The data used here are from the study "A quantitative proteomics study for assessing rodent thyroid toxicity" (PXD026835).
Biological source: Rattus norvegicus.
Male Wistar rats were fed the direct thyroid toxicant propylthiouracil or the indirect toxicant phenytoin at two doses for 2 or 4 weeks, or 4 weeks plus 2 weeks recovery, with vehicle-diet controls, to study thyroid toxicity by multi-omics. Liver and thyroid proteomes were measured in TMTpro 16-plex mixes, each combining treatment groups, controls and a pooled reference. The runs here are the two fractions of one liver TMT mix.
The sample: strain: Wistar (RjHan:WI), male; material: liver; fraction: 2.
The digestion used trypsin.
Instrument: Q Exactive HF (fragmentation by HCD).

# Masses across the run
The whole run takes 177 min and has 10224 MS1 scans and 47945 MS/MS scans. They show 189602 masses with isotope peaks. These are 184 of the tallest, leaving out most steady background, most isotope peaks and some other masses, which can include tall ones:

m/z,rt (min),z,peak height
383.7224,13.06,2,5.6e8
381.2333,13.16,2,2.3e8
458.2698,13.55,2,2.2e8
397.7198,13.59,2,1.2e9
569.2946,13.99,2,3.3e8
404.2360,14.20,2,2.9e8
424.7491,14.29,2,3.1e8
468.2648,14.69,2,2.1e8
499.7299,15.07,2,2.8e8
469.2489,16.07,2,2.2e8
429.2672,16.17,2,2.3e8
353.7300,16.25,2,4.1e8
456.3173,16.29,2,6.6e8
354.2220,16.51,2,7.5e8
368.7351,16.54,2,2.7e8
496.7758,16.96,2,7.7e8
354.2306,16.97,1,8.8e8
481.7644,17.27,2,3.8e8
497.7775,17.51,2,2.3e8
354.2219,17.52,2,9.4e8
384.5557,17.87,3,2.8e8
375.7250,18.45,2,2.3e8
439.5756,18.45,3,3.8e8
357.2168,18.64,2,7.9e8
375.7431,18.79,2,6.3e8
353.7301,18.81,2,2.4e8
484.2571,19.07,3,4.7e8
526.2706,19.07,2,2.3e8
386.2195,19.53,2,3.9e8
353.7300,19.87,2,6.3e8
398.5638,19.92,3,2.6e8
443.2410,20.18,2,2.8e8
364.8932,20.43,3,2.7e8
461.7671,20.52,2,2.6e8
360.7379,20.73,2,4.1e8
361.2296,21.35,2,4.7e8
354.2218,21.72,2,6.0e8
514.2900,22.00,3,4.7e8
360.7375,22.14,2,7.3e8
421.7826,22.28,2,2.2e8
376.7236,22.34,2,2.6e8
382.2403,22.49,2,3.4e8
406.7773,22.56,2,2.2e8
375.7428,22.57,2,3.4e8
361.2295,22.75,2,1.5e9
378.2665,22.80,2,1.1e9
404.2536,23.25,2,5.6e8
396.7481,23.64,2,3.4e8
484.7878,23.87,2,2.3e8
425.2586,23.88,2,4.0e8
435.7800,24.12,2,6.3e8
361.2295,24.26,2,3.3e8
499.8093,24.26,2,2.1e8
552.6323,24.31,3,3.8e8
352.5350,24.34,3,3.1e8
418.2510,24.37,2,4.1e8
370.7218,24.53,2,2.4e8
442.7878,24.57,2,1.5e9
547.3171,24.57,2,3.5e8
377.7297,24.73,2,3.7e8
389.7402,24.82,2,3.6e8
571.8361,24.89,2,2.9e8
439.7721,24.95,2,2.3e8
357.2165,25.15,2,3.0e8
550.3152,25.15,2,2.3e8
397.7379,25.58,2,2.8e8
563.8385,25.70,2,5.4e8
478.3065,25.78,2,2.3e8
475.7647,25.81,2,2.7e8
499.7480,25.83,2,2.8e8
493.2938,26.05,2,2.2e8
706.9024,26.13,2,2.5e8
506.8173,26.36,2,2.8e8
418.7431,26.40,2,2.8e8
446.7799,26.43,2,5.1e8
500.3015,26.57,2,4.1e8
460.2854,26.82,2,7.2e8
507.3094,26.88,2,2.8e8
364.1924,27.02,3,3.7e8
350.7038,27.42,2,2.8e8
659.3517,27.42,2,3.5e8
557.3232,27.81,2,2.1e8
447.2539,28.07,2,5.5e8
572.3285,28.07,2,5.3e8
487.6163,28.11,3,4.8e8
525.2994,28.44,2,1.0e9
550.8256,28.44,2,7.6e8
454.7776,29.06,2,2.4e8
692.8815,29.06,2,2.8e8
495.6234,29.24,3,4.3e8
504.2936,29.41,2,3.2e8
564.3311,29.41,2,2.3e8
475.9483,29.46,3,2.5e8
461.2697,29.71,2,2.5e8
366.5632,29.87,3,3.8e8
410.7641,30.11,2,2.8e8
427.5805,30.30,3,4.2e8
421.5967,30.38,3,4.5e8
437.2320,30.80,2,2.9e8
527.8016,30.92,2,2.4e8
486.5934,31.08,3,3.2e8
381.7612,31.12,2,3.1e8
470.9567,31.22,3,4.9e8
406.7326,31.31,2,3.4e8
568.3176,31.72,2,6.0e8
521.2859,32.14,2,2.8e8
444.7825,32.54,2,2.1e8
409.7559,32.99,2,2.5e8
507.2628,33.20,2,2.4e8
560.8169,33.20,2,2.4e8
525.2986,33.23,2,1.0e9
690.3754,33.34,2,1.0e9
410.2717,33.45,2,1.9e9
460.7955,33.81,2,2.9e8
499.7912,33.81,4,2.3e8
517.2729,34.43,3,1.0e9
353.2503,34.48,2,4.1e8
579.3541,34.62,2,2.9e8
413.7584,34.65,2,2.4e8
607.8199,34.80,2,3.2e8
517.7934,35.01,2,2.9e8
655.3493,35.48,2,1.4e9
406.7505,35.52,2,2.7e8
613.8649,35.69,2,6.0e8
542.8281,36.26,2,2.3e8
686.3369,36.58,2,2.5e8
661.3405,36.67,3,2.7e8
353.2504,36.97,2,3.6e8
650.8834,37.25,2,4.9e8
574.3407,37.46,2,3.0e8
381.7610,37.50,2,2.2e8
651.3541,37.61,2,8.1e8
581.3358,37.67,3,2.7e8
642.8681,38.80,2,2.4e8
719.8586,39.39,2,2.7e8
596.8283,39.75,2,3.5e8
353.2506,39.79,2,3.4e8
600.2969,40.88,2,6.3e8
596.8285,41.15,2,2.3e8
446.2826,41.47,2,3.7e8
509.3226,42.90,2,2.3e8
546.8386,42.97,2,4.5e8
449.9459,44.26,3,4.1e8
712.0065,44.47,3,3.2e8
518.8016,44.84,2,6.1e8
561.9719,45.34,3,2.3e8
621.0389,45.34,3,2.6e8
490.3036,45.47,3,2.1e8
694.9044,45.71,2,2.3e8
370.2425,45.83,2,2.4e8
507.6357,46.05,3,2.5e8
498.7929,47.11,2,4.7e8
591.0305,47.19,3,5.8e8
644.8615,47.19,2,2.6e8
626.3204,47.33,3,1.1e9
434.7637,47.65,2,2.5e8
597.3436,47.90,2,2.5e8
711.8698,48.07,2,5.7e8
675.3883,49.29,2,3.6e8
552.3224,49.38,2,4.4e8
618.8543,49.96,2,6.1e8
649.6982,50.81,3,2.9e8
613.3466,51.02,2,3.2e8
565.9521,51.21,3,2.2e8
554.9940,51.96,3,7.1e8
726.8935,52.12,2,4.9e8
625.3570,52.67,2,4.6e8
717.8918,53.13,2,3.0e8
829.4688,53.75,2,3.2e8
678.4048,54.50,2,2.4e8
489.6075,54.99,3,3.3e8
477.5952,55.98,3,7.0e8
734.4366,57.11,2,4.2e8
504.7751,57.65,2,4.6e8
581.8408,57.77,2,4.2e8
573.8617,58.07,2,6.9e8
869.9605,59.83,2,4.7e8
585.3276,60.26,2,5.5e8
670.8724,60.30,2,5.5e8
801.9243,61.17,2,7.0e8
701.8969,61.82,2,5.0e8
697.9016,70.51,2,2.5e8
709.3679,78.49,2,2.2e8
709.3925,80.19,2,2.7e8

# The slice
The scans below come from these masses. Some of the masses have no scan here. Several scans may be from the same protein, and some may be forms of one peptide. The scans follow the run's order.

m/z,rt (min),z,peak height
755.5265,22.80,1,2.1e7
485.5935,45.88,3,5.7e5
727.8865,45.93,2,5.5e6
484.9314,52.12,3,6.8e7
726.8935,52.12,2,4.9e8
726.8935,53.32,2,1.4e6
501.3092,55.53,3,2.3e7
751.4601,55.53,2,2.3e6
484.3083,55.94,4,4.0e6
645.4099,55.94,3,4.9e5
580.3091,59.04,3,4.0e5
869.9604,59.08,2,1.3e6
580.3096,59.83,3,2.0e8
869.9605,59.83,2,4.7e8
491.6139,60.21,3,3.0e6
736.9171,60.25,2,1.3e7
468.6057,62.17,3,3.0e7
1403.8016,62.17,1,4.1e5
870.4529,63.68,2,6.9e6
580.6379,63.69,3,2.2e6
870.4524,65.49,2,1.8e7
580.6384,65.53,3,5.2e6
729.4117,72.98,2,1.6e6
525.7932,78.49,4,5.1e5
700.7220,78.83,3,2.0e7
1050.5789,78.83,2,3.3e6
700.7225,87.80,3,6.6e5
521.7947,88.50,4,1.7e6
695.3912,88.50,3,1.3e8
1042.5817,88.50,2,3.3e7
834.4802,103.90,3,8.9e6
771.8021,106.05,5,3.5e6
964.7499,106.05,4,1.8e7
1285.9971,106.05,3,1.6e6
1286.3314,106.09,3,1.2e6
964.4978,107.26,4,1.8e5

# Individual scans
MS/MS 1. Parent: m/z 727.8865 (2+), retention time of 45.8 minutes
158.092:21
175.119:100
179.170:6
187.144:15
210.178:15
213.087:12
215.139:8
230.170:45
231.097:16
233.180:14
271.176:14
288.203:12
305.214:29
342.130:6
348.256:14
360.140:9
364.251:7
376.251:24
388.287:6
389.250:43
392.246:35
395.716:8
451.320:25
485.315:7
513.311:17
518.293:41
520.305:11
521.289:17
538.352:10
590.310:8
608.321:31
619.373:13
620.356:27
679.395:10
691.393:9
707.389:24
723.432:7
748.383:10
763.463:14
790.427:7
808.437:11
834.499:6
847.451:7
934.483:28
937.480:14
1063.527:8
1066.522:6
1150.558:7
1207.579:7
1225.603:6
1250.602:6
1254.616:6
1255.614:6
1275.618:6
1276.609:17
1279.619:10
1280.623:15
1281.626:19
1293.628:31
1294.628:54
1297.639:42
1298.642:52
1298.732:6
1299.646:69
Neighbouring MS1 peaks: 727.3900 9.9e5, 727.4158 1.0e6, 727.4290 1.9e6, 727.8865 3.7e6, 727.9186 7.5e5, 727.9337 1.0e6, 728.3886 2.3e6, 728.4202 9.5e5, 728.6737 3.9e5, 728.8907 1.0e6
Peak assignments: 175.12 is y1, 288.20 is y2, 389.25 is y3, 518.29 is y4, 748.38 is y6, 847.45 is y7, 934.48 is y8, 1063.53 is y9, 392.25 is b1, 521.29 is b2, 608.32 is b3, 707.39 is b4, 808.44 is b5, 937.48 is b6, 1066.52 is b7, 158.09 is y1-NH3, 271.18 is y2-NH3, 590.31 is b3-H2O, 790.43 is b5-H2O, 364.25 is a1, 679.40 is a4, 342.13 is int. TEE-H2O, 360.14 is int. TEE, 305.21 is whole tag
Leading candidate: [TMTpro]-SESVTEETLR, 99%
Protein: Carbamoyl-phosphate synthase [ammonia], mitochondrial (Cps1, P07756)

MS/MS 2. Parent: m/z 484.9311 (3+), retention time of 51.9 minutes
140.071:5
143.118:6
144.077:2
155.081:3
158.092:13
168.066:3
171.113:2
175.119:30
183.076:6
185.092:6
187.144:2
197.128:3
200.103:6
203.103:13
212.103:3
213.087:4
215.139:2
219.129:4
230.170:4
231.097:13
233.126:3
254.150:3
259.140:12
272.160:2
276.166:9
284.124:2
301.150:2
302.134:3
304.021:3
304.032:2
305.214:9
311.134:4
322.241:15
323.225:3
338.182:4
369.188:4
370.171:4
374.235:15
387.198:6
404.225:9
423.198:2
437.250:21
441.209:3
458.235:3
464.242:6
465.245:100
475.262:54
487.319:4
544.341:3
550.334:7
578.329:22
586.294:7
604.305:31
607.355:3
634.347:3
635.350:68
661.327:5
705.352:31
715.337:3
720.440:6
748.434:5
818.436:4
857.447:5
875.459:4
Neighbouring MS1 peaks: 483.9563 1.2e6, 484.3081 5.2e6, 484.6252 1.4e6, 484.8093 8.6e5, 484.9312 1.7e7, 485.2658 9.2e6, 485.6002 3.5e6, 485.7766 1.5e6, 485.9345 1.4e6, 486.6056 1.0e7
Peak assignments: 175.12 is y1, 276.17 is y2, 404.23 is y3, 475.26 is y4, 604.31 is y5, 705.35 is y6, 818.44 is y7, 875.46 is y8, 465.25 is b1, 578.33 is b2, 635.35 is b3, 748.43 is b4, 158.09 is y1-NH3, 259.14 is y2-NH3, 387.20 is y3-NH3, 458.24 is y4-NH3, 586.29 is y5-H2O, 857.45 is y8-H2O, 437.25 is a1, 550.33 is a2, 607.36 is a3, 720.44 is a4, 143.12 is int. LG-CO, 171.11 is int. LG, 187.14 is int. LT-CO, 197.13 is int. LT-H2O, 200.10 is int. AQ, 203.10 is int. TE-CO, 213.09 is int. TE-H2O, 215.14 is int. LT, 231.10 is int. TE, 254.15 is int. GLT-H2O, 272.16 is int. GLT, 284.12 is int. TEA-H2O, 301.15 is int. AQT, 302.13 is int. TEA, 305.21 is whole tag
Leading candidate: [TMTpro]-C[Carbamidomethyl]LGLTEAQTR, 99%
Protein: Carbamoyl-phosphate synthase [ammonia], mitochondrial (Cps1, P07756)

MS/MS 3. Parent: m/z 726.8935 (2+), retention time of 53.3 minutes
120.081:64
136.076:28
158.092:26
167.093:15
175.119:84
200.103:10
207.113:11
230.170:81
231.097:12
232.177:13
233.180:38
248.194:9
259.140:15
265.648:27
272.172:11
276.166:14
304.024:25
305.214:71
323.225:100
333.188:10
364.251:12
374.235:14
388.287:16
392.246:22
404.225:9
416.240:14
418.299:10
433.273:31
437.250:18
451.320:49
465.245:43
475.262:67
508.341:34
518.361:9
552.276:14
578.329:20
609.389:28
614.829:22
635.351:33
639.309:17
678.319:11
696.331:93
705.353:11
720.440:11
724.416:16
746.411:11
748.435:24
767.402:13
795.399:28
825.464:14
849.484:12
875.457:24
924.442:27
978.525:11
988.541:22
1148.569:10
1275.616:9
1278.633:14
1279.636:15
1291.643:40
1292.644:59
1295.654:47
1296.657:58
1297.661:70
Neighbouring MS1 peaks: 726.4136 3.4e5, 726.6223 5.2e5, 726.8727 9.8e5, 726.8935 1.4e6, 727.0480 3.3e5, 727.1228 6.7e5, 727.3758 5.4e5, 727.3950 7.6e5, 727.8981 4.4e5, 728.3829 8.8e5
Same neutral mass as scan 2, at another charge. Recurring here: that scan's b3, b4, y1, y2, y3, y4, y6 and y8.
Peak assignments: 175.12 is y1, 276.17 is y2, 404.23 is y3, 475.26 is y4, 705.35 is y6, 875.46 is y8, 988.54 is y9, 465.25 is b1, 578.33 is b2, 635.35 is b3, 748.44 is b4, 849.48 is b5, 978.53 is b6, 158.09 is y1-NH3, 259.14 is y2-NH3, 437.25 is a1, 720.44 is a4, 305.21 is whole tag
Leading candidate: [TMTpro]-C[Carbamidomethyl]LGLTEAQTR, 99%
Protein: Carbamoyl-phosphate synthase [ammonia], mitochondrial (Cps1, P07756)

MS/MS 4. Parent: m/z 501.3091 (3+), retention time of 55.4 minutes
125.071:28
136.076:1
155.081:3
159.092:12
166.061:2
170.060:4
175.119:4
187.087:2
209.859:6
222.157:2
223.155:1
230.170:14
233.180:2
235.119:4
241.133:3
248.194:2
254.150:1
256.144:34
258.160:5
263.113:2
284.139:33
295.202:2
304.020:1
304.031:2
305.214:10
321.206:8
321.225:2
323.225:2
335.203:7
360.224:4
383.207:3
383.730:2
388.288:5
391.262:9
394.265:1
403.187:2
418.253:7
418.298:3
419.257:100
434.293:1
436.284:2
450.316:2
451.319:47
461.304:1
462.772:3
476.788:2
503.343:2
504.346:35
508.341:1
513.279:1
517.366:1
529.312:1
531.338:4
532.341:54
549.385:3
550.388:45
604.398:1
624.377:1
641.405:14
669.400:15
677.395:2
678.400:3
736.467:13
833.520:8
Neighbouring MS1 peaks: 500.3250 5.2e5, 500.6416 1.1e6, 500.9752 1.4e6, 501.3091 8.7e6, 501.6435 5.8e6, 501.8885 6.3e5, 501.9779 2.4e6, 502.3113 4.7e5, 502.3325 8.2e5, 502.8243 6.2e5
Peak assignments: 451.32 is y1, 550.39 is y2, 736.47 is y3, 833.52 is y4, 419.26 is b1, 532.34 is b2, 669.40 is b3, 335.20 is b3++, 383.73 is b4++, 434.29 is y1-NH3, 360.22 is y3-NH3++, 391.26 is a1, 504.35 is a2, 641.41 is a3, 235.12 is int. HP, 256.14 is int. PW-CO, 284.14 is int. PW, 383.21 is int. PWV, 159.09 is imm W, 305.21 is whole tag
Leading candidate: [TMTpro]-NIHPWVK[TMTpro], 99%
Protein: Carbamoyl-phosphate synthase [ammonia], mitochondrial (Cps1, P07756)

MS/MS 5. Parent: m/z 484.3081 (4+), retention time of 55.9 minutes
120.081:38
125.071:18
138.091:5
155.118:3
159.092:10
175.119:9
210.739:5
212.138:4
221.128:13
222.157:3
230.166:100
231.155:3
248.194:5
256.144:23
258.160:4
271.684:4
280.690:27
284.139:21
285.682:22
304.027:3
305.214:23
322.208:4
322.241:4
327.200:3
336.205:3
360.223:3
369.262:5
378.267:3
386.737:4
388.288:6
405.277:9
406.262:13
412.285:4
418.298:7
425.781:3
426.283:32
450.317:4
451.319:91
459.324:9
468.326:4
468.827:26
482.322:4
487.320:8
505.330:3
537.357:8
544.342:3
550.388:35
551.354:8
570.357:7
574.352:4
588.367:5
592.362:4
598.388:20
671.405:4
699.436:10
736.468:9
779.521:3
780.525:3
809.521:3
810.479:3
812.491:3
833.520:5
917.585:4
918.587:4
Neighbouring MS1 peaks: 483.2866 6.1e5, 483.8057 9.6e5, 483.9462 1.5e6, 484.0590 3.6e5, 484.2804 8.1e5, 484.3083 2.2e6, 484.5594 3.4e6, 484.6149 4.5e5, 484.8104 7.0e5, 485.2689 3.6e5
Compared with scan 4, the neutral mass is about 432.30 Da heavier. Shared peaks include that scan's y1, y2, y3 and y4. Moved by the same mass, divided by the ion's charge: that scan's b3++ to 551.35 (b4++ here).
Peak assignments: 451.32 is y1, 550.39 is y2, 736.47 is y3, 833.52 is y4, 369.26 is b1++, 426.28 is b2++, 551.35 is b4++, 360.22 is y3-NH3++, 159.09 is imm W, 305.21 is whole tag
Leading candidate: [TMTpro]-K[TMTpro]NIHPWVK[TMTpro], 99%
Protein: Carbamoyl-phosphate synthase [ammonia], mitochondrial (Cps1, P07756)

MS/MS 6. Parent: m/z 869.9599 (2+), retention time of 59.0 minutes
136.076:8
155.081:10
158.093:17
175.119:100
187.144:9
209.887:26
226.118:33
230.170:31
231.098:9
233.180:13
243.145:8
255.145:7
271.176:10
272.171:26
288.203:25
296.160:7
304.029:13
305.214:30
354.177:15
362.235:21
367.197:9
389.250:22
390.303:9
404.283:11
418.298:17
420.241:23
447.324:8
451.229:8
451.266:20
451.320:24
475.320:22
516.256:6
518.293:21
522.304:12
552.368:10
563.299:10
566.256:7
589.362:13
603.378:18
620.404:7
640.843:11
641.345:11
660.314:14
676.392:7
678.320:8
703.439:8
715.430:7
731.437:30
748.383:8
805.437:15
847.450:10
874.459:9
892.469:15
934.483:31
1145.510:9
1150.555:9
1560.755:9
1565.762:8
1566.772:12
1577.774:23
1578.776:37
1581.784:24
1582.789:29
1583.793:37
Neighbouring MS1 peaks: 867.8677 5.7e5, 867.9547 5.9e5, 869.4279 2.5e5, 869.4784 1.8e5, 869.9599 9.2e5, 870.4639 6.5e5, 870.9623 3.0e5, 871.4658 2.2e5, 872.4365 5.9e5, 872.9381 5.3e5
Relative to scan 1, this peptide measures about 284.15 Da heavier. The peaks in common include scan 1's y1, y2, y3, y4, y6, y7 and y8. Shifted by that mass: that scan's b1 to 676.39 (b4 here), b2 to 805.44 (b5 here), b3 to 892.47 (b6 here).
Peak assignments: 175.12 is y1, 288.20 is y2, 389.25 is y3, 518.29 is y4, 748.38 is y6, 847.45 is y7, 934.48 is y8, 1150.56 is y10, 362.24 is b1, 475.32 is b2, 589.36 is b3, 676.39 is b4, 805.44 is b5, 892.47 is b6, 158.09 is y1-NH3, 271.18 is y2-NH3, 874.46 is b6-H2O, 447.32 is a2, 305.21 is whole tag
Leading candidate: [TMTpro]-GLNSESVTEETLR, 99%
Protein: Carbamoyl-phosphate synthase [ammonia], mitochondrial (Cps1, P07756)

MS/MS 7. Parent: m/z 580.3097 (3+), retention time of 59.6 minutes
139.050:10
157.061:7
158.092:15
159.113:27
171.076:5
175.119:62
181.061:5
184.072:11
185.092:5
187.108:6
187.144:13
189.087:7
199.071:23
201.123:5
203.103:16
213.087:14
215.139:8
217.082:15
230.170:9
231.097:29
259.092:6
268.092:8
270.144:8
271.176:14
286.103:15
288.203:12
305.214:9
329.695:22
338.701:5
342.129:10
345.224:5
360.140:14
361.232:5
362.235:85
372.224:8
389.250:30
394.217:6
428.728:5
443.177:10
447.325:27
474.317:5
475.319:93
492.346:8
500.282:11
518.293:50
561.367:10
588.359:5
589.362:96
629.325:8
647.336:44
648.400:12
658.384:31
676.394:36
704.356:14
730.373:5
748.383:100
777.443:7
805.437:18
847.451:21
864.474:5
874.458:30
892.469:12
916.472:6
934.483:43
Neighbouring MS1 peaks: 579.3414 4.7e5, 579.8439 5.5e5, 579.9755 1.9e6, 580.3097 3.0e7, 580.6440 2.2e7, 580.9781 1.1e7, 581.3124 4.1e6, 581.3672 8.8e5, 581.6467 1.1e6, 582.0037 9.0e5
Same neutral mass as scan 6, in a different charge state. The peaks in common include scan 6's b6, y1, y2, y3, y4, y6, y7 and y8.
Peak assignments: 175.12 is y1, 288.20 is y2, 389.25 is y3, 518.29 is y4, 647.34 is y5, 748.38 is y6, 847.45 is y7, 934.48 is y8, 362.24 is b1, 475.32 is b2, 589.36 is b3, 676.39 is b4, 805.44 is b5, 892.47 is b6, 158.09 is y1-NH3, 271.18 is y2-NH3, 372.22 is y3-NH3, 500.28 is y4-H2O, 629.33 is y5-H2O, 730.37 is y6-H2O, 916.47 is y8-H2O, 658.38 is b4-H2O, 874.46 is b6-H2O, 447.33 is a2, 561.37 is a3, 648.40 is a4, 777.44 is a5, 864.47 is a6, 159.11 is int. SV-CO, 187.11 is int. SV, 187.14 is int. TL-CO, 189.09 is int. SE-CO, 199.07 is int. SE-H2O, 201.12 is int. VT, 203.10 is int. TE-CO, 213.09 is int. TE-H2O, 215.14 is int. TL, 217.08 is int. SE, 231.10 is int. TE, 259.09 is int. EE, 342.13 is int. TEE-H2O, 360.14 is int. TEE, 305.21 is whole tag
Leading candidate: [TMTpro]-GLNSESVTEETLR, 99%
Protein: Carbamoyl-phosphate synthase [ammonia], mitochondrial (Cps1, P07756)

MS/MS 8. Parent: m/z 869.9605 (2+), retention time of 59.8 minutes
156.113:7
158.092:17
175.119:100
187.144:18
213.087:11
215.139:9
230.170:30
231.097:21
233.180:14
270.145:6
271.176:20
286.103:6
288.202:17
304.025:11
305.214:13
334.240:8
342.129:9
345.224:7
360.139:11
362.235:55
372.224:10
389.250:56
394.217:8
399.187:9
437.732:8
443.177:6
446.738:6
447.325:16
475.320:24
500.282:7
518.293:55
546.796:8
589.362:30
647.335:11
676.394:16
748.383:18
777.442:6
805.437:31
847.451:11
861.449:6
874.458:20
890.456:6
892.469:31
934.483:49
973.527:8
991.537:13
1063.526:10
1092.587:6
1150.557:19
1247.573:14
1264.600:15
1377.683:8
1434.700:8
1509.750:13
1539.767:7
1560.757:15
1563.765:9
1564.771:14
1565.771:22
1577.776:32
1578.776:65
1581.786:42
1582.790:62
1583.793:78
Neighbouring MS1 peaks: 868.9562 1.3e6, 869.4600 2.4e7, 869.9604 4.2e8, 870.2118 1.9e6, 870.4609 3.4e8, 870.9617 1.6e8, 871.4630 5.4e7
Same neutral mass as scan 7, at another charge and at about the same time. Shared peaks include that scan's y1, y2, y3, y4, y5, y6, y7 and y8.
Peak assignments: 175.12 is y1, 288.20 is y2, 389.25 is y3, 518.29 is y4, 647.34 is y5, 748.38 is y6, 847.45 is y7, 934.48 is y8, 1063.53 is y9, 1150.56 is y10, 1264.60 is y11, 1377.68 is y12, 362.24 is b1, 475.32 is b2, 589.36 is b3, 676.39 is b4, 805.44 is b5, 892.47 is b6, 991.54 is b7, 1092.59 is b8, 158.09 is y1-NH3, 271.18 is y2-NH3, 372.22 is y3-NH3, 500.28 is y4-H2O, 1247.57 is y11-NH3, 874.46 is b6-H2O, 973.53 is b7-H2O, 1434.70 is b11-NH3, 334.24 is a1, 447.33 is a2, 777.44 is a5, 861.45 is p-NH3++, 187.14 is int. TL-CO, 213.09 is int. TE-H2O, 215.14 is int. TL, 231.10 is int. TE, 342.13 is int. TEE-H2O, 360.14 is int. TEE, 305.21 is whole tag
Leading candidate: [TMTpro]-GLNSESVTEETLR, 99%
Protein: Carbamoyl-phosphate synthase [ammonia], mitochondrial (Cps1, P07756)

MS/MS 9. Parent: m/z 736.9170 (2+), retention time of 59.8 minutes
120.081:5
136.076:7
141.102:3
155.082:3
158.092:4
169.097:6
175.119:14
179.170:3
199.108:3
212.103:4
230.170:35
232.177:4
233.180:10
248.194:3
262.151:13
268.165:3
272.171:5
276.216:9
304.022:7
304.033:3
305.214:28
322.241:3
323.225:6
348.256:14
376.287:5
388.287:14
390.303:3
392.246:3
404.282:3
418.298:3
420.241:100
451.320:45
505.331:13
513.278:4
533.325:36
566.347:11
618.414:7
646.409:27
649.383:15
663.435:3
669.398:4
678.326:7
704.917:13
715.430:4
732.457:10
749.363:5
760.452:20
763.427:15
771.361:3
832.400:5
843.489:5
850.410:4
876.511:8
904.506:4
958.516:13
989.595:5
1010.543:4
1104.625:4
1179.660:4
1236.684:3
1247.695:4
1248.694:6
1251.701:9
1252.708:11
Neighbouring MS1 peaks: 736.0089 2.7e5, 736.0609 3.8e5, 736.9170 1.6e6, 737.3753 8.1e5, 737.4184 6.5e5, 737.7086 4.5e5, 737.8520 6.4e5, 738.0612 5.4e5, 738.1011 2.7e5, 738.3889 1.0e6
Peak assignments: 451.32 is y1, 566.35 is y2, 420.24 is b1, 533.33 is b2, 646.41 is b3, 760.45 is b4, 649.38 is y3-CH4SO, 763.43 is y4-CH4SO, 876.51 is y5-CH4SO, 989.60 is y6-CH4SO, 843.49 is b5-CH4SO, 958.52 is b6-CH4SO, 392.25 is a1, 505.33 is a2, 618.41 is a3, 732.46 is a4, 704.92 is p-CH4SO++, 305.21 is whole tag
Leading candidate: [TMTpro]-DILNM[Oxidation]DK[TMTpro], 99%
Protein: Carbamoyl-phosphate synthase [ammonia], mitochondrial (Cps1, P07756)

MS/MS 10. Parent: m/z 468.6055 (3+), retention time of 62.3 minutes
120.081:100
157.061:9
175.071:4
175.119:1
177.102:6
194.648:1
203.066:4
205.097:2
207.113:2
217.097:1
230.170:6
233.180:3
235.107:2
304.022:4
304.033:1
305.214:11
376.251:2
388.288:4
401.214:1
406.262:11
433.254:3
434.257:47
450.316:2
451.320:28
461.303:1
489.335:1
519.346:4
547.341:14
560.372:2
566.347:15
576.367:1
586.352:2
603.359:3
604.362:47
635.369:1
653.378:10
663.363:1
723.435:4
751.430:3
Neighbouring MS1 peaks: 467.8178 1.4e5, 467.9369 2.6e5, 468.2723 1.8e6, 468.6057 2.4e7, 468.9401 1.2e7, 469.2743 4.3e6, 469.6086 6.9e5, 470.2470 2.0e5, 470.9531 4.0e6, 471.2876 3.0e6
Peak assignments: 451.32 is y1, 566.35 is y2, 653.38 is y3, 434.26 is b1, 547.34 is b2, 604.36 is b3, 751.43 is b4, 635.37 is y3-H2O, 586.35 is b3-H2O, 406.26 is a1, 519.35 is a2, 576.37 is a3, 723.44 is a4, 175.07 is int. SD-CO, 177.10 is int. GF-CO, 203.07 is int. SD, 205.10 is int. GF, 207.11 is int. FS-CO, 217.10 is int. FS-H2O, 235.11 is int. FS, 120.08 is imm F, 305.21 is whole tag
Leading candidate: [TMTpro]-EIGFSDK[TMTpro], 99%
Protein: Carbamoyl-phosphate synthase [ammonia], mitochondrial (Cps1, P07756)

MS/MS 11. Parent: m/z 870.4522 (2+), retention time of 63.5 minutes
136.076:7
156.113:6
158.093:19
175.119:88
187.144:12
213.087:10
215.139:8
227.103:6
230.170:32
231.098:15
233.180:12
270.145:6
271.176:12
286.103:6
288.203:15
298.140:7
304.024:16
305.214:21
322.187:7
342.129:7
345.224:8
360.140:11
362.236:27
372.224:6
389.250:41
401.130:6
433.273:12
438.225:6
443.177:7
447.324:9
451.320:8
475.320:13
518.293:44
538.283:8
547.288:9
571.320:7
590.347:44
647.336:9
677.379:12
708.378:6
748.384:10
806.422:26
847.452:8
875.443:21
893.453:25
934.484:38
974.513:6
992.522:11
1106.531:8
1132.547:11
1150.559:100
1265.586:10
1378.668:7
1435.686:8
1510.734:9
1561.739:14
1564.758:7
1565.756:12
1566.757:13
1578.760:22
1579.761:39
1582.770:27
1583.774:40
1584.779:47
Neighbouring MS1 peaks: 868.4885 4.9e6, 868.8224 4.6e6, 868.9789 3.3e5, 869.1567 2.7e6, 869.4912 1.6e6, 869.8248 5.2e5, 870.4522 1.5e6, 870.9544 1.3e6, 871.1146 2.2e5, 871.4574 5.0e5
Relative to scan 7, this peptide measures about 0.98 Da heavier. Shared peaks include that scan's y1, y2, y3, y4, y5, y6, y7 and y8. Moved by the same mass: scan 7's b3 to 590.35, b4 to 677.38, b5 to 806.42, b6 to 893.45.
Peak assignments: 175.12 is y1, 288.20 is y2, 389.25 is y3, 518.29 is y4, 647.34 is y5, 748.38 is y6, 847.45 is y7, 934.48 is y8, 1150.56 is y10, 1265.59 is y11, 1378.67 is y12, 362.24 is b1, 475.32 is b2, 590.35 is b3, 677.38 is b4, 806.42 is b5, 893.45 is b6, 992.52 is b7, 158.09 is y1-NH3, 271.18 is y2-NH3, 372.22 is y3-NH3, 1132.55 is y10-H2O, 875.44 is b6-H2O, 974.51 is b7-H2O, 1435.69 is b11-NH3, 447.32 is a2, 187.14 is int. TL-CO, 213.09 is int. TE-H2O, 215.14 is int. TL, 231.10 is int. TE, 342.13 is int. TEE-H2O, 360.14 is int. TEE, 305.21 is whole tag
Leading candidate: [TMTpro]-GLN[Deamidated]SESVTEETLR, 99%
Protein: Carbamoyl-phosphate synthase [ammonia], mitochondrial (Cps1, P07756)

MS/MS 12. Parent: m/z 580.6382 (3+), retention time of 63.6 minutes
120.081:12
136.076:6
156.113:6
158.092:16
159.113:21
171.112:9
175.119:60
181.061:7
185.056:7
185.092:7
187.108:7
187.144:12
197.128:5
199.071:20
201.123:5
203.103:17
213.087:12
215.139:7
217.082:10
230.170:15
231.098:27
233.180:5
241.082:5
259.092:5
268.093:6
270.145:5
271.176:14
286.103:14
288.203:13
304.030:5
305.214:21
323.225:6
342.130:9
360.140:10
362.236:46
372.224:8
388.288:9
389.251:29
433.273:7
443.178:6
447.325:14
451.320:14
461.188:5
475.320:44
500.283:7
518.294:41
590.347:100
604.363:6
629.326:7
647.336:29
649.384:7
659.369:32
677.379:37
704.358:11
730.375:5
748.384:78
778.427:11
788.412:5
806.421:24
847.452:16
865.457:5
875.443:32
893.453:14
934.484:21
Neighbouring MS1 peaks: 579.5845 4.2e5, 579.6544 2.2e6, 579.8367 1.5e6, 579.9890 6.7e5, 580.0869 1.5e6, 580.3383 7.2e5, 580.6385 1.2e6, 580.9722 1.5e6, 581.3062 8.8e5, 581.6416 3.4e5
Same neutral mass as scan 11, at another charge and at about the same time. Recurring here: scan 11's y1, y2, y3, y4, y5, y6, y7 and y8.
Peak assignments: 175.12 is y1, 288.20 is y2, 389.25 is y3, 518.29 is y4, 647.34 is y5, 748.38 is y6, 847.45 is y7, 934.48 is y8, 362.24 is b1, 475.32 is b2, 590.35 is b3, 677.38 is b4, 806.42 is b5, 893.45 is b6, 158.09 is y1-NH3, 271.18 is y2-NH3, 372.22 is y3-NH3, 500.28 is y4-H2O, 629.33 is y5-H2O, 730.38 is y6-H2O, 659.37 is b4-H2O, 788.41 is b5-H2O, 875.44 is b6-H2O, 447.33 is a2, 649.38 is a4, 778.43 is a5, 865.46 is a6, 159.11 is int. SV-CO, 187.11 is int. SV, 187.14 is int. TL-CO, 197.13 is int. TL-H2O, 199.07 is int. SE-H2O, 201.12 is int. VT, 203.10 is int. TE-CO, 213.09 is int. TE-H2O, 215.14 is int. TL, 217.08 is int. SE, 231.10 is int. TE, 241.08 is int. EE-H2O, 259.09 is int. EE, 342.13 is int. TEE-H2O, 360.14 is int. TEE, 461.19 is int. TEET, 305.21 is whole tag
Leading candidate: [TMTpro]-GLN[Deamidated]SESVTEETLR, 99%
Protein: Carbamoyl-phosphate synthase [ammonia], mitochondrial (Cps1, P07756)

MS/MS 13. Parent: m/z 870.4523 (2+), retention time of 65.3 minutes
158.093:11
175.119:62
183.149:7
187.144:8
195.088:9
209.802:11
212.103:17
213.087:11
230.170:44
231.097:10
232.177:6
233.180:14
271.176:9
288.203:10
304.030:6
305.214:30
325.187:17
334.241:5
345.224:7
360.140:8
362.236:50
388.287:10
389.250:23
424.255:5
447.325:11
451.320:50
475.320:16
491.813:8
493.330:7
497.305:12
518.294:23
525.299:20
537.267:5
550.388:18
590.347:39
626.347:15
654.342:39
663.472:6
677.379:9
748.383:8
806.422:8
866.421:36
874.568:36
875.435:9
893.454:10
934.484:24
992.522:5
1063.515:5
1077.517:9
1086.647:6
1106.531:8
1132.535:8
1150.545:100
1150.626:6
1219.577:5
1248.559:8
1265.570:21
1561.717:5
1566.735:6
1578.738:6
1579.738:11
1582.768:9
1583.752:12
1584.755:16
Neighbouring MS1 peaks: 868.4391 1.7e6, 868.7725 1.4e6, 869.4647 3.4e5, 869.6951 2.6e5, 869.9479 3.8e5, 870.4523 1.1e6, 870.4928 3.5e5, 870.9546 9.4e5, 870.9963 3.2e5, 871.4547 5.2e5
Same precursor as scan 11, but 2 min later. Recurring here: scan 11's b6, b7, y1, y2, y3, y4, y6 and y8.
Peak assignments: 175.12 is y1, 288.20 is y2, 389.25 is y3, 518.29 is y4, 748.38 is y6, 934.48 is y8, 362.24 is b1, 475.32 is b2, 590.35 is b3, 677.38 is b4, 806.42 is b5, 893.45 is b6, 992.52 is b7, 158.09 is y1-NH3, 271.18 is y2-NH3, 1248.56 is y11-NH3, 875.44 is b6-H2O, 334.24 is a1, 447.33 is a2, 213.09 is int. TE-H2O, 231.10 is int. TE, 360.14 is int. TEE, 305.21 is whole tag
Leading candidate: [TMTpro]-GLN[Deamidated]SESVTEETLR, 99%
Protein: Carbamoyl-phosphate synthase [ammonia], mitochondrial (Cps1, P07756)

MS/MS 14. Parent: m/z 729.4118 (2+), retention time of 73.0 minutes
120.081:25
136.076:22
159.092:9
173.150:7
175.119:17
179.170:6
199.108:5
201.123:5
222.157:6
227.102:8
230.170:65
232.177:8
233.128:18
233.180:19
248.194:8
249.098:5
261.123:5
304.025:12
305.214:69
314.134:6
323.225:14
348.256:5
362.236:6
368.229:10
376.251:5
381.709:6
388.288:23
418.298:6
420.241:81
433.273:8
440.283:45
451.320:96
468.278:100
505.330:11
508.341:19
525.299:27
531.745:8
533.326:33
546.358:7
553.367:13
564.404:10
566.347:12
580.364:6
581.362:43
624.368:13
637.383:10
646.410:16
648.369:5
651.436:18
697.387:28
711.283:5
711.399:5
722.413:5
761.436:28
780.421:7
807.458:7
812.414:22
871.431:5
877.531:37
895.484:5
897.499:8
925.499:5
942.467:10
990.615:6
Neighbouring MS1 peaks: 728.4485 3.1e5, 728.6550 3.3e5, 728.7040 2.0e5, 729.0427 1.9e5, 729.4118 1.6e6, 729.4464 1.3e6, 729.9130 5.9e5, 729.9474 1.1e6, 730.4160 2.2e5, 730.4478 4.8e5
Against scan 9, this peptide measures about 15.01 Da lighter. The peaks in common include scan 9's b1, b2, b3, y1 and y2.
Peak assignments: 451.32 is y1, 566.35 is y2, 697.39 is y3, 812.41 is y4, 925.50 is y5, 420.24 is b1, 533.33 is b2, 646.41 is b3, 761.44 is b4, 505.33 is a2, 305.21 is whole tag
Leading candidate: [TMTpro]-DILN[Deamidated]MDK[TMTpro], 99%
Protein: Carbamoyl-phosphate synthase [ammonia], mitochondrial (Cps1, P07756)

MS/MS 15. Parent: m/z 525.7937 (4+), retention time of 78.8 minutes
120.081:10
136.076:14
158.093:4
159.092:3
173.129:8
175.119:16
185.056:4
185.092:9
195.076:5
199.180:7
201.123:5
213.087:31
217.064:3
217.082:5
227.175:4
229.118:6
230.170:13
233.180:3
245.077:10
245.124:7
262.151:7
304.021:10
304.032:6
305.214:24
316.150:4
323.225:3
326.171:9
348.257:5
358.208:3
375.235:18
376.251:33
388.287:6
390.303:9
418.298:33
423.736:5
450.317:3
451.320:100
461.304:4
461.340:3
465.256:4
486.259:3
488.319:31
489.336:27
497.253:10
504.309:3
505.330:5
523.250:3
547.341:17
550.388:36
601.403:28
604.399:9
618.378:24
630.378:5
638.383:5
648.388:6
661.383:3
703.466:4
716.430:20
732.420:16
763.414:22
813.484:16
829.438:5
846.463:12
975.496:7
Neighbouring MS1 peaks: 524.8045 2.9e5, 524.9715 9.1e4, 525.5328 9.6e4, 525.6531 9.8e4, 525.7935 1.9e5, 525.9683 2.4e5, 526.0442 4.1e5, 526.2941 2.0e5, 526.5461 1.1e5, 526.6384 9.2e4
Peak assignments: 451.32 is y1, 550.39 is y2, 376.25 is b1, 489.34 is b2, 618.38 is b3, 732.42 is b4, 846.46 is b5, 829.44 is b5-NH3, 975.50 is b6-H2O, 348.26 is a1, 461.34 is a2, 316.15 is int. SLD, 305.21 is whole tag
Leading candidate: [TMTpro]-ALENNM[Oxidation]SLDEIVK[TMTpro], 99%
Protein: Carbamoyl-phosphate synthase [ammonia], mitochondrial (Cps1, P07756)

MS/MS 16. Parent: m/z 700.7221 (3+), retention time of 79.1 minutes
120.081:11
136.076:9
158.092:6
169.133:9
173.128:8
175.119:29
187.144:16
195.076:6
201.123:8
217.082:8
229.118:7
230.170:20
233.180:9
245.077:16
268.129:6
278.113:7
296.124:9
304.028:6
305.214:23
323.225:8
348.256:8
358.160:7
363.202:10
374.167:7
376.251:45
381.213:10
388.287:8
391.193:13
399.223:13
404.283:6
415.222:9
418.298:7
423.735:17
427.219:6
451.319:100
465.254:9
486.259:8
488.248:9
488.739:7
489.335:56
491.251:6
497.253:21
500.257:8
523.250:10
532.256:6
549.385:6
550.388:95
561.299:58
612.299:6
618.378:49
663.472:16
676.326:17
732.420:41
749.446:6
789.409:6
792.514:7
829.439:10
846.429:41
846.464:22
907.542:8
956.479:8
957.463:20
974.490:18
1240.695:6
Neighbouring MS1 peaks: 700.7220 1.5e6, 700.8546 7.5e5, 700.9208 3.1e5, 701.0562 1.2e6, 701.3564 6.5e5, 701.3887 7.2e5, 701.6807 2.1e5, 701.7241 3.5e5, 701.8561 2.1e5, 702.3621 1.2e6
Same neutral mass as scan 15, at another charge and at about the same time. Recurring here: that scan's b1, b2, b3, b4, b5, y1 and y2.
Peak assignments: 451.32 is y1, 550.39 is y2, 663.47 is y3, 792.51 is y4, 907.54 is y5, 376.25 is b1, 489.34 is b2, 618.38 is b3, 732.42 is b4, 846.46 is b5, 829.44 is b5-NH3, 348.26 is a1, 173.13 is int. SL-CO, 201.12 is int. SL, 217.08 is int. DE-CO, 229.12 is int. LD, 245.08 is int. DE, 358.16 is int. LDE, 305.21 is whole tag
Leading candidate: [TMTpro]-ALENNM[Oxidation]SLDEIVK[TMTpro], 99%
Protein: Carbamoyl-phosphate synthase [ammonia], mitochondrial (Cps1, P07756)

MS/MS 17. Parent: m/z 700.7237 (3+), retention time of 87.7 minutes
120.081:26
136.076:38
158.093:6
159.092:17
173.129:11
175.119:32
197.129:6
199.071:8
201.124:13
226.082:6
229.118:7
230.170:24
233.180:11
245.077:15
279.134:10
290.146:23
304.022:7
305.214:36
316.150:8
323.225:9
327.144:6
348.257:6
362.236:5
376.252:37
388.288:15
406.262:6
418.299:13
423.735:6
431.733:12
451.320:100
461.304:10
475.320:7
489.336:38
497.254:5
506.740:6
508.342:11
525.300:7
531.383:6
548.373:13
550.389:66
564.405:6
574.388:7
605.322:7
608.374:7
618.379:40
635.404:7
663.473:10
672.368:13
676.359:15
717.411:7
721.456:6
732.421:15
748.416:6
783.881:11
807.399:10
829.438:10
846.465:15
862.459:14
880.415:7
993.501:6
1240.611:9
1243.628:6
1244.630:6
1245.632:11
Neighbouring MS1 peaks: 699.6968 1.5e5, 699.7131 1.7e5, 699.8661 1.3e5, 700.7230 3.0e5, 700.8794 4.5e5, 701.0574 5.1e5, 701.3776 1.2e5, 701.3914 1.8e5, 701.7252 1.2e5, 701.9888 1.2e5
Same neutral mass as scan 15, at another charge, but 9 min later. The peaks in common include that scan's b1, b2, b3, b4, b5, y1 and y2.
Peak assignments: 451.32 is y1, 550.39 is y2, 663.47 is y3, 376.25 is b1, 489.34 is b2, 618.38 is b3, 732.42 is b4, 846.47 is b5, 993.50 is b6, 676.36 is y9-NH3++, 829.44 is b5-NH3, 348.26 is a1, 316.15 is int. SLD, 305.21 is whole tag
Leading candidate: [TMTpro]-ALENNM[Oxidation]SLDEIVK[TMTpro], 99%
Protein: Carbamoyl-phosphate synthase [ammonia], mitochondrial (Cps1, P07756)

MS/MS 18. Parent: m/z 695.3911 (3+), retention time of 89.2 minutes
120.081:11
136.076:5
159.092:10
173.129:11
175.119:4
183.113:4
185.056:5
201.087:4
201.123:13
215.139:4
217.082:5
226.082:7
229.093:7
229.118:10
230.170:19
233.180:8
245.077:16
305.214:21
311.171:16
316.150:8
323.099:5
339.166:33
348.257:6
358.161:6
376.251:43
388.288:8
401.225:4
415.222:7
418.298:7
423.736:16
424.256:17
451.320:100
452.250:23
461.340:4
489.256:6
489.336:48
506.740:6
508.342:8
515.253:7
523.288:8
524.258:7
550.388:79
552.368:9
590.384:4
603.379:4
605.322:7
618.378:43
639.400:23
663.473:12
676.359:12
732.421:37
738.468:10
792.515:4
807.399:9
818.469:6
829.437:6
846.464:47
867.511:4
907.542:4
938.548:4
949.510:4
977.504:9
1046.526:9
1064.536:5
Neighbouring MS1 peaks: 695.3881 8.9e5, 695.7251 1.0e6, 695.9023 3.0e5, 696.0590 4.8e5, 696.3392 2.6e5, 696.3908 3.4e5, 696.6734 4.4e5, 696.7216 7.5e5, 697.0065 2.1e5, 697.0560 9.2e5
Against scan 16, this peptide measures about 15.99 Da lighter. Shared peaks include scan 16's b3, b4, b5, y1, y2, y3, y4 and y5.
Peak assignments: 451.32 is y1, 550.39 is y2, 663.47 is y3, 792.52 is y4, 907.54 is y5, 376.25 is b1, 489.34 is b2, 618.38 is b3, 732.42 is b4, 846.46 is b5, 977.50 is b6, 1064.54 is b7, 829.44 is b5-NH3, 1046.53 is b7-H2O, 348.26 is a1, 461.34 is a2, 590.38 is a3, 818.47 is a5, 949.51 is a6, 173.13 is int. SL-CO, 183.11 is int. SL-H2O, 201.12 is int. SL, 217.08 is int. DE-CO, 229.09 is int. NN, 229.12 is int. LD, 245.08 is int. DE, 316.15 is int. SLD, 358.16 is int. LDE, 305.21 is whole tag
Leading candidate: [TMTpro]-ALENNMSLDEIVK[TMTpro], 99%
Protein: Carbamoyl-phosphate synthase [ammonia], mitochondrial (Cps1, P07756)

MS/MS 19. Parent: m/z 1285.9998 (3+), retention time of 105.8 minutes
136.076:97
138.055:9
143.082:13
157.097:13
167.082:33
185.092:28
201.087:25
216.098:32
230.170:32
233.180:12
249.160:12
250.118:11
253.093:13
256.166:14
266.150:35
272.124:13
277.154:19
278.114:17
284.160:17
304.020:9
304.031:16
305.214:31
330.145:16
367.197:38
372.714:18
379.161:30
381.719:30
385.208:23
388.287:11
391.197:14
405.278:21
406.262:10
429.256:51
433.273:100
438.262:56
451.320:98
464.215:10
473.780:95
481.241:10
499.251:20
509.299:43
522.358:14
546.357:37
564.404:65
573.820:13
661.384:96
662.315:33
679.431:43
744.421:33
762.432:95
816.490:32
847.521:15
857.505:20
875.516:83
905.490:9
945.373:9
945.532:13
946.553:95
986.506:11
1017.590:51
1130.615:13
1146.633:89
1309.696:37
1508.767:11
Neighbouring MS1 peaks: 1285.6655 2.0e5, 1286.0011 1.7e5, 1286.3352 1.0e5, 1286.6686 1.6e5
Peak assignments: 451.32 is y1, 564.40 is y2, 679.43 is y3, 816.49 is y4, 945.53 is y5, 1130.62 is y7, 1508.77 is y10, 433.27 is b1, 546.36 is b2, 661.38 is b3, 762.43 is b4, 875.52 is b5, 946.55 is b6, 1017.59 is b7, 1146.63 is b8, 1309.70 is b9, 744.42 is b4-H2O, 857.51 is b5-H2O, 405.28 is a1, 847.52 is a5, 143.08 is int. AA, 157.10 is int. PS-CO, 167.08 is int. PS-H2O, 185.09 is int. PS, 201.09 is int. AE, 216.10 is int. TN, 249.16 is int. YL-CO, 250.12 is int. NY-CO, 253.09 is int. HD, 256.17 is int. LAA, 266.15 is int. PSV-H2O, 272.12 is int. AAE, 277.15 is int. YL, 278.11 is int. NY, 284.16 is int. PSV, 379.16 is int. TNY, 385.21 is int. LAAE, 391.20 is int. NYL, 499.25 is int. PSVTN, 662.32 is int. PSVTNY, 136.08 is imm Y, 305.21 is whole tag
Leading candidate: [TMTpro]-QIDTLAAEYPSVTNYLYVTYNGQEHDIK[TMTpro] via the M+2 peak, 95%
Protein: Carbamoyl-phosphate synthase [ammonia], mitochondrial (Cps1, P07756)

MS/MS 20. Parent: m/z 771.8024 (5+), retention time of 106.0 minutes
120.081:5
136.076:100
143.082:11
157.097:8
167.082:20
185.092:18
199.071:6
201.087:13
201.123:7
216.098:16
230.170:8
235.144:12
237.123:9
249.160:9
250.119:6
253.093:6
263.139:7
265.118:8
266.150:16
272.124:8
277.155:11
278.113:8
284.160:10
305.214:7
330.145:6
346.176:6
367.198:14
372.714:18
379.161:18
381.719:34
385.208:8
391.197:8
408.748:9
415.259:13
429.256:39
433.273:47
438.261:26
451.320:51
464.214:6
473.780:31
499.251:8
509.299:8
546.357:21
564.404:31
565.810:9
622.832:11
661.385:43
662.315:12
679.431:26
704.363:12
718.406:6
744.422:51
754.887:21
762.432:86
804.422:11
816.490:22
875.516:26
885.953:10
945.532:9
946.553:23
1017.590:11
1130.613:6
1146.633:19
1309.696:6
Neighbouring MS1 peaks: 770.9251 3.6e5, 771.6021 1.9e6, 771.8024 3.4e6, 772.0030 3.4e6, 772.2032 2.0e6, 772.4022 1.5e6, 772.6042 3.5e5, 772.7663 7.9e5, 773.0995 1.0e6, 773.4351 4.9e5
Peak assignments: 451.32 is y1, 564.40 is y2, 679.43 is y3, 816.49 is y4, 408.75 is y4++, 945.53 is y5, 1130.61 is y7, 565.81 is y7++, 622.83 is y8++, 704.36 is y9++, 754.89 is y10++, 804.42 is y11++, 885.95 is y12++, 433.27 is b1, 546.36 is b2, 661.39 is b3, 762.43 is b4, 875.52 is b5, 946.55 is b6, 1017.59 is b7, 1146.63 is b8, 1309.70 is b9, 744.42 is b4-H2O, 143.08 is int. AA, 157.10 is int. PS-CO, 167.08 is int. PS-H2O, 185.09 is int. PS, 201.09 is int. AE, 201.12 is int. VT, 216.10 is int. TN, 235.14 is int. YV-CO, 237.12 is int. TY-CO, 249.16 is int. YL-CO, 250.12 is int. NY-CO, 253.09 is int. HD, 263.14 is int. YV, 265.12 is int. TY, 266.15 is int. PSV-H2O, 272.12 is int. AAE, 277.16 is int. YL, 278.11 is int. NY, 284.16 is int. PSV, 379.16 is int. TNY, 385.21 is int. LAAE, 391.20 is int. NYL, 499.25 is int. PSVTN, 662.32 is int. PSVTNY, 136.08 is imm Y, 305.21 is whole tag
Leading candidate: [TMTpro]-QIDTLAAEYPSVTNYLYVTYNGQEHDIK[TMTpro] via the M+1 peak, 98%
Protein: Carbamoyl-phosphate synthase [ammonia], mitochondrial (Cps1, P07756)

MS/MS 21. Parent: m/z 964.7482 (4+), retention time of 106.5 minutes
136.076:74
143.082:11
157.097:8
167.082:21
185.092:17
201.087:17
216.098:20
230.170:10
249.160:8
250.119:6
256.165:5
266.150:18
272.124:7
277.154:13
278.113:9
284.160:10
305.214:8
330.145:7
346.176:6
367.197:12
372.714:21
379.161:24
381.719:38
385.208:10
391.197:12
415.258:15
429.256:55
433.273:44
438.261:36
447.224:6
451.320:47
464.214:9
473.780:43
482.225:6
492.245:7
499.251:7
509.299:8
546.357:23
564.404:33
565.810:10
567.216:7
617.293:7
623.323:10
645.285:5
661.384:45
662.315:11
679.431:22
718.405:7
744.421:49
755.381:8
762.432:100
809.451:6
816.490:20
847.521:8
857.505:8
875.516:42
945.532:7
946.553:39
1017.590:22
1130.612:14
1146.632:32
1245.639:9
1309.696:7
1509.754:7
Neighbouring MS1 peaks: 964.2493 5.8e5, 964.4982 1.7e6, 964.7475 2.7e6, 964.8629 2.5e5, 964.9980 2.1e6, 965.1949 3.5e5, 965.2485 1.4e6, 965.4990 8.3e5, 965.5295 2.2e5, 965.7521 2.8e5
Peak assignments: 451.32 is y1, 564.40 is y2, 679.43 is y3, 816.49 is y4, 945.53 is y5, 1130.61 is y7, 565.81 is y7++, 1245.64 is y8, 623.32 is y8++, 1509.75 is y10, 755.38 is y10++, 433.27 is b1, 546.36 is b2, 661.38 is b3, 762.43 is b4, 875.52 is b5, 946.55 is b6, 1017.59 is b7, 1146.63 is b8, 1309.70 is b9, 744.42 is b4-H2O, 857.51 is b5-H2O, 847.52 is a5, 143.08 is int. AA, 157.10 is int. PS-CO, 167.08 is int. PS-H2O, 185.09 is int. PS, 201.09 is int. AE, 216.10 is int. TN, 249.16 is int. YL-CO, 250.12 is int. NY-CO, 256.17 is int. LAA, 266.15 is int. PSV-H2O, 272.12 is int. AAE, 277.15 is int. YL, 278.11 is int. NY, 284.16 is int. PSV, 379.16 is int. TNY, 385.21 is int. LAAE, 391.20 is int. NYL, 447.22 is int. YPSV, 492.25 is int. TNYL, 499.25 is int. PSVTN, 662.32 is int. PSVTNY, 136.08 is imm Y, 305.21 is whole tag
Leading candidate: [TMTpro]-QIDTLAAEYPSVTNYLYVTYN[Deamidated]GQEHDIK[TMTpro] via the M+1 peak, 90%
Protein: Carbamoyl-phosphate synthase [ammonia], mitochondrial (Cps1, P07756)

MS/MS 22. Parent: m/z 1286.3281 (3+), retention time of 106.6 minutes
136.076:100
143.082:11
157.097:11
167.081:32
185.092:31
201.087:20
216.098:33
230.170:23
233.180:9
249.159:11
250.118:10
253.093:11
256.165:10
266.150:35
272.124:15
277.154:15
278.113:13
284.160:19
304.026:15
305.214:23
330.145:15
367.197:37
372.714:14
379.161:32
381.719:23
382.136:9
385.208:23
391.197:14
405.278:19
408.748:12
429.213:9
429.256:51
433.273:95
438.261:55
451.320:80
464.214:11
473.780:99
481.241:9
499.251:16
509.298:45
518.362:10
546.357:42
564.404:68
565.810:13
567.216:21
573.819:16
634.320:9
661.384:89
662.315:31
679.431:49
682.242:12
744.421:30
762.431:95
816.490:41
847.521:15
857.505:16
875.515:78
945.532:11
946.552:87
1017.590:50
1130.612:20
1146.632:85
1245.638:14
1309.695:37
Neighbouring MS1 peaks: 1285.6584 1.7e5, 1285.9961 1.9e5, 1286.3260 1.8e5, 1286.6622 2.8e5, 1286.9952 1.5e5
Peak assignments: 451.32 is y1, 564.40 is y2, 679.43 is y3, 816.49 is y4, 408.75 is y4++, 945.53 is y5, 1130.61 is y7, 565.81 is y7++, 1245.64 is y8, 433.27 is b1, 546.36 is b2, 661.38 is b3, 762.43 is b4, 875.52 is b5, 946.55 is b6, 1017.59 is b7, 1146.63 is b8, 1309.70 is b9, 744.42 is b4-H2O, 857.51 is b5-H2O, 405.28 is a1, 518.36 is a2, 847.52 is a5, 143.08 is int. AA, 157.10 is int. PS-CO, 167.08 is int. PS-H2O, 185.09 is int. PS, 201.09 is int. AE, 216.10 is int. TN, 249.16 is int. YL-CO, 250.12 is int. NY-CO, 253.09 is int. HD, 256.17 is int. LAA, 266.15 is int. PSV-H2O, 272.12 is int. AAE, 277.15 is int. YL, 278.11 is int. NY, 284.16 is int. PSV, 379.16 is int. TNY, 382.14 is int. EHD, 385.21 is int. LAAE, 391.20 is int. NYL, 499.25 is int. PSVTN, 662.32 is int. PSVTNY, 136.08 is imm Y, 305.21 is whole tag
Leading candidate: [TMTpro]-QIDTLAAEYPSVTNYLYVTYN[Deamidated]GQEHDIK[TMTpro] via the M+2 peak, 90%
Protein: Carbamoyl-phosphate synthase [ammonia], mitochondrial (Cps1, P07756)

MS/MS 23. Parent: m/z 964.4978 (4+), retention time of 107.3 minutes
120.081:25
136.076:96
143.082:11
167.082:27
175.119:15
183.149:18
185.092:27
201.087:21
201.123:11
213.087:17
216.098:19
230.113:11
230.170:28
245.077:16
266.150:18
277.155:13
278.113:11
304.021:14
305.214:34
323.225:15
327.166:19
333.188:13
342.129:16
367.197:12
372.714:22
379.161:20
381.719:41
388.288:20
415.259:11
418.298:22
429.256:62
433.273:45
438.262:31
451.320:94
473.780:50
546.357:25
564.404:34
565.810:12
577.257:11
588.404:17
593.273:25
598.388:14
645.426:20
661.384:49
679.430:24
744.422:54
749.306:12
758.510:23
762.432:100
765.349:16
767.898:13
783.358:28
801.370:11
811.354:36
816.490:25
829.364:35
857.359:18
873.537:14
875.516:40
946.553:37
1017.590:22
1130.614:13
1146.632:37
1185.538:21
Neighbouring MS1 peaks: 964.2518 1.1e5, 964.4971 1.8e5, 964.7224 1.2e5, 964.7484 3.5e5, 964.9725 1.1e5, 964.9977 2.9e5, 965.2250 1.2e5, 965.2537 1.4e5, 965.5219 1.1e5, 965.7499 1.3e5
Peak assignments: 451.32 is y1, 564.40 is y2, 679.43 is y3, 816.49 is y4, 1130.61 is y7, 565.81 is y7++, 433.27 is b1, 546.36 is b2, 661.38 is b3, 762.43 is b4, 875.52 is b5, 946.55 is b6, 1017.59 is b7, 1146.63 is b8, 744.42 is b4-H2O, 143.08 is int. AA, 167.08 is int. PS-H2O, 185.09 is int. PS, 201.09 is int. AE, 201.12 is int. VT, 216.10 is int. TN, 277.16 is int. YL, 278.11 is int. NY, 379.16 is int. TNY, 136.08 is imm Y, 305.21 is whole tag
Leading candidate: [TMTpro]-QIDTLAAEYPSVTNYLYVTYN[Deamidated]GQEHDIK[TMTpro], 75%; alternatively [TMTpro]-QIDTLAAEYPSVTN[Deamidated]YLYVTYNGQEHDIK[TMTpro], 10%; alternatively [TMTpro]-QIDTLAAEYPSVTNYLYVTYNGQEHDIK[TMTpro] via the M+1 peak, 5%
A deamidated peptide is hard to tell from a heavier isotope of the unmodified one.
Protein: Carbamoyl-phosphate synthase [ammonia], mitochondrial (Cps1, P07756)

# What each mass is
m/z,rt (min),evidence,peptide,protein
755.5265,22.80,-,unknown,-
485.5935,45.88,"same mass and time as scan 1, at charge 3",[TMTpro]-SESVTEETLR,Cps1
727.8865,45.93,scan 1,[TMTpro]-SESVTEETLR,Cps1
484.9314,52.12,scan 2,[TMTpro]-C[Carbamidomethyl]LGLTEAQTR,Cps1
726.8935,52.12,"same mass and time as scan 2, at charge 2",[TMTpro]-C[Carbamidomethyl]LGLTEAQTR,Cps1
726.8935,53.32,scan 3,[TMTpro]-C[Carbamidomethyl]LGLTEAQTR,Cps1
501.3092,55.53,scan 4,[TMTpro]-NIHPWVK[TMTpro],Cps1
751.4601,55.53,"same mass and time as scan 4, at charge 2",[TMTpro]-NIHPWVK[TMTpro],Cps1
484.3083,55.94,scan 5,[TMTpro]-K[TMTpro]NIHPWVK[TMTpro],Cps1
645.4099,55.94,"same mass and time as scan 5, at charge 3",[TMTpro]-K[TMTpro]NIHPWVK[TMTpro],Cps1
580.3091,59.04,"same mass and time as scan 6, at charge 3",[TMTpro]-GLNSESVTEETLR,Cps1
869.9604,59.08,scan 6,[TMTpro]-GLNSESVTEETLR,Cps1
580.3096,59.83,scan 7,[TMTpro]-GLNSESVTEETLR,Cps1
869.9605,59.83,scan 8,[TMTpro]-GLNSESVTEETLR,Cps1
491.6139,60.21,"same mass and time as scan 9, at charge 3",[TMTpro]-DILNM[Oxidation]DK[TMTpro],Cps1
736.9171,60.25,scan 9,[TMTpro]-DILNM[Oxidation]DK[TMTpro],Cps1
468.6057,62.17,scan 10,[TMTpro]-EIGFSDK[TMTpro],Cps1
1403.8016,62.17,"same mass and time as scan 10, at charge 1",[TMTpro]-EIGFSDK[TMTpro],Cps1
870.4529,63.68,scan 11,[TMTpro]-GLN[Deamidated]SESVTEETLR,Cps1
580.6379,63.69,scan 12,[TMTpro]-GLN[Deamidated]SESVTEETLR,Cps1
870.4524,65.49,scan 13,[TMTpro]-GLN[Deamidated]SESVTEETLR,Cps1
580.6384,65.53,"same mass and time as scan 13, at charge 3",[TMTpro]-GLN[Deamidated]SESVTEETLR,Cps1
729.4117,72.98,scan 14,[TMTpro]-DILN[Deamidated]MDK[TMTpro],Cps1
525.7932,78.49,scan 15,[TMTpro]-ALENNM[Oxidation]SLDEIVK[TMTpro],Cps1
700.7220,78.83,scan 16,[TMTpro]-ALENNM[Oxidation]SLDEIVK[TMTpro],Cps1
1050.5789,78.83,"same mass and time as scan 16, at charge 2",[TMTpro]-ALENNM[Oxidation]SLDEIVK[TMTpro],Cps1
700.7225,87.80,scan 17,[TMTpro]-ALENNM[Oxidation]SLDEIVK[TMTpro],Cps1
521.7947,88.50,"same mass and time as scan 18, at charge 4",[TMTpro]-ALENNMSLDEIVK[TMTpro],Cps1
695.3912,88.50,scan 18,[TMTpro]-ALENNMSLDEIVK[TMTpro],Cps1
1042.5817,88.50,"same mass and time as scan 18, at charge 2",[TMTpro]-ALENNMSLDEIVK[TMTpro],Cps1
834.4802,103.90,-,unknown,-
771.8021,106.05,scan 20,[TMTpro]-QIDTLAAEYPSVTNYLYVTYNGQEHDIK[TMTpro] via the M+1 peak,Cps1
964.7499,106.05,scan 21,[TMTpro]-QIDTLAAEYPSVTNYLYVTYN[Deamidated]GQEHDIK[TMTpro] via the M+1 peak,Cps1
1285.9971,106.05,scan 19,[TMTpro]-QIDTLAAEYPSVTNYLYVTYNGQEHDIK[TMTpro] via the M+2 peak,Cps1
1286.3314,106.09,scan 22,[TMTpro]-QIDTLAAEYPSVTNYLYVTYN[Deamidated]GQEHDIK[TMTpro] via the M+2 peak,Cps1
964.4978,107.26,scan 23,[TMTpro]-QIDTLAAEYPSVTNYLYVTYN[Deamidated]GQEHDIK[TMTpro] (uncertain),Cps1

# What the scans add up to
- Scans 1, 2, 3, 4, 5, 6, 7, 8, 9, 10, 11, 12, 13, 14, 15, 16, 17, 18, 19, 20, 21, 22 and 23: 9 peptides of Carbamoyl-phosphate synthase [ammonia], mitochondrial (Cps1, P07756). These scans cover residues 857-869, 883-889, 893-905, 909-915, 920-929 and 935-970 of its 1500 residues.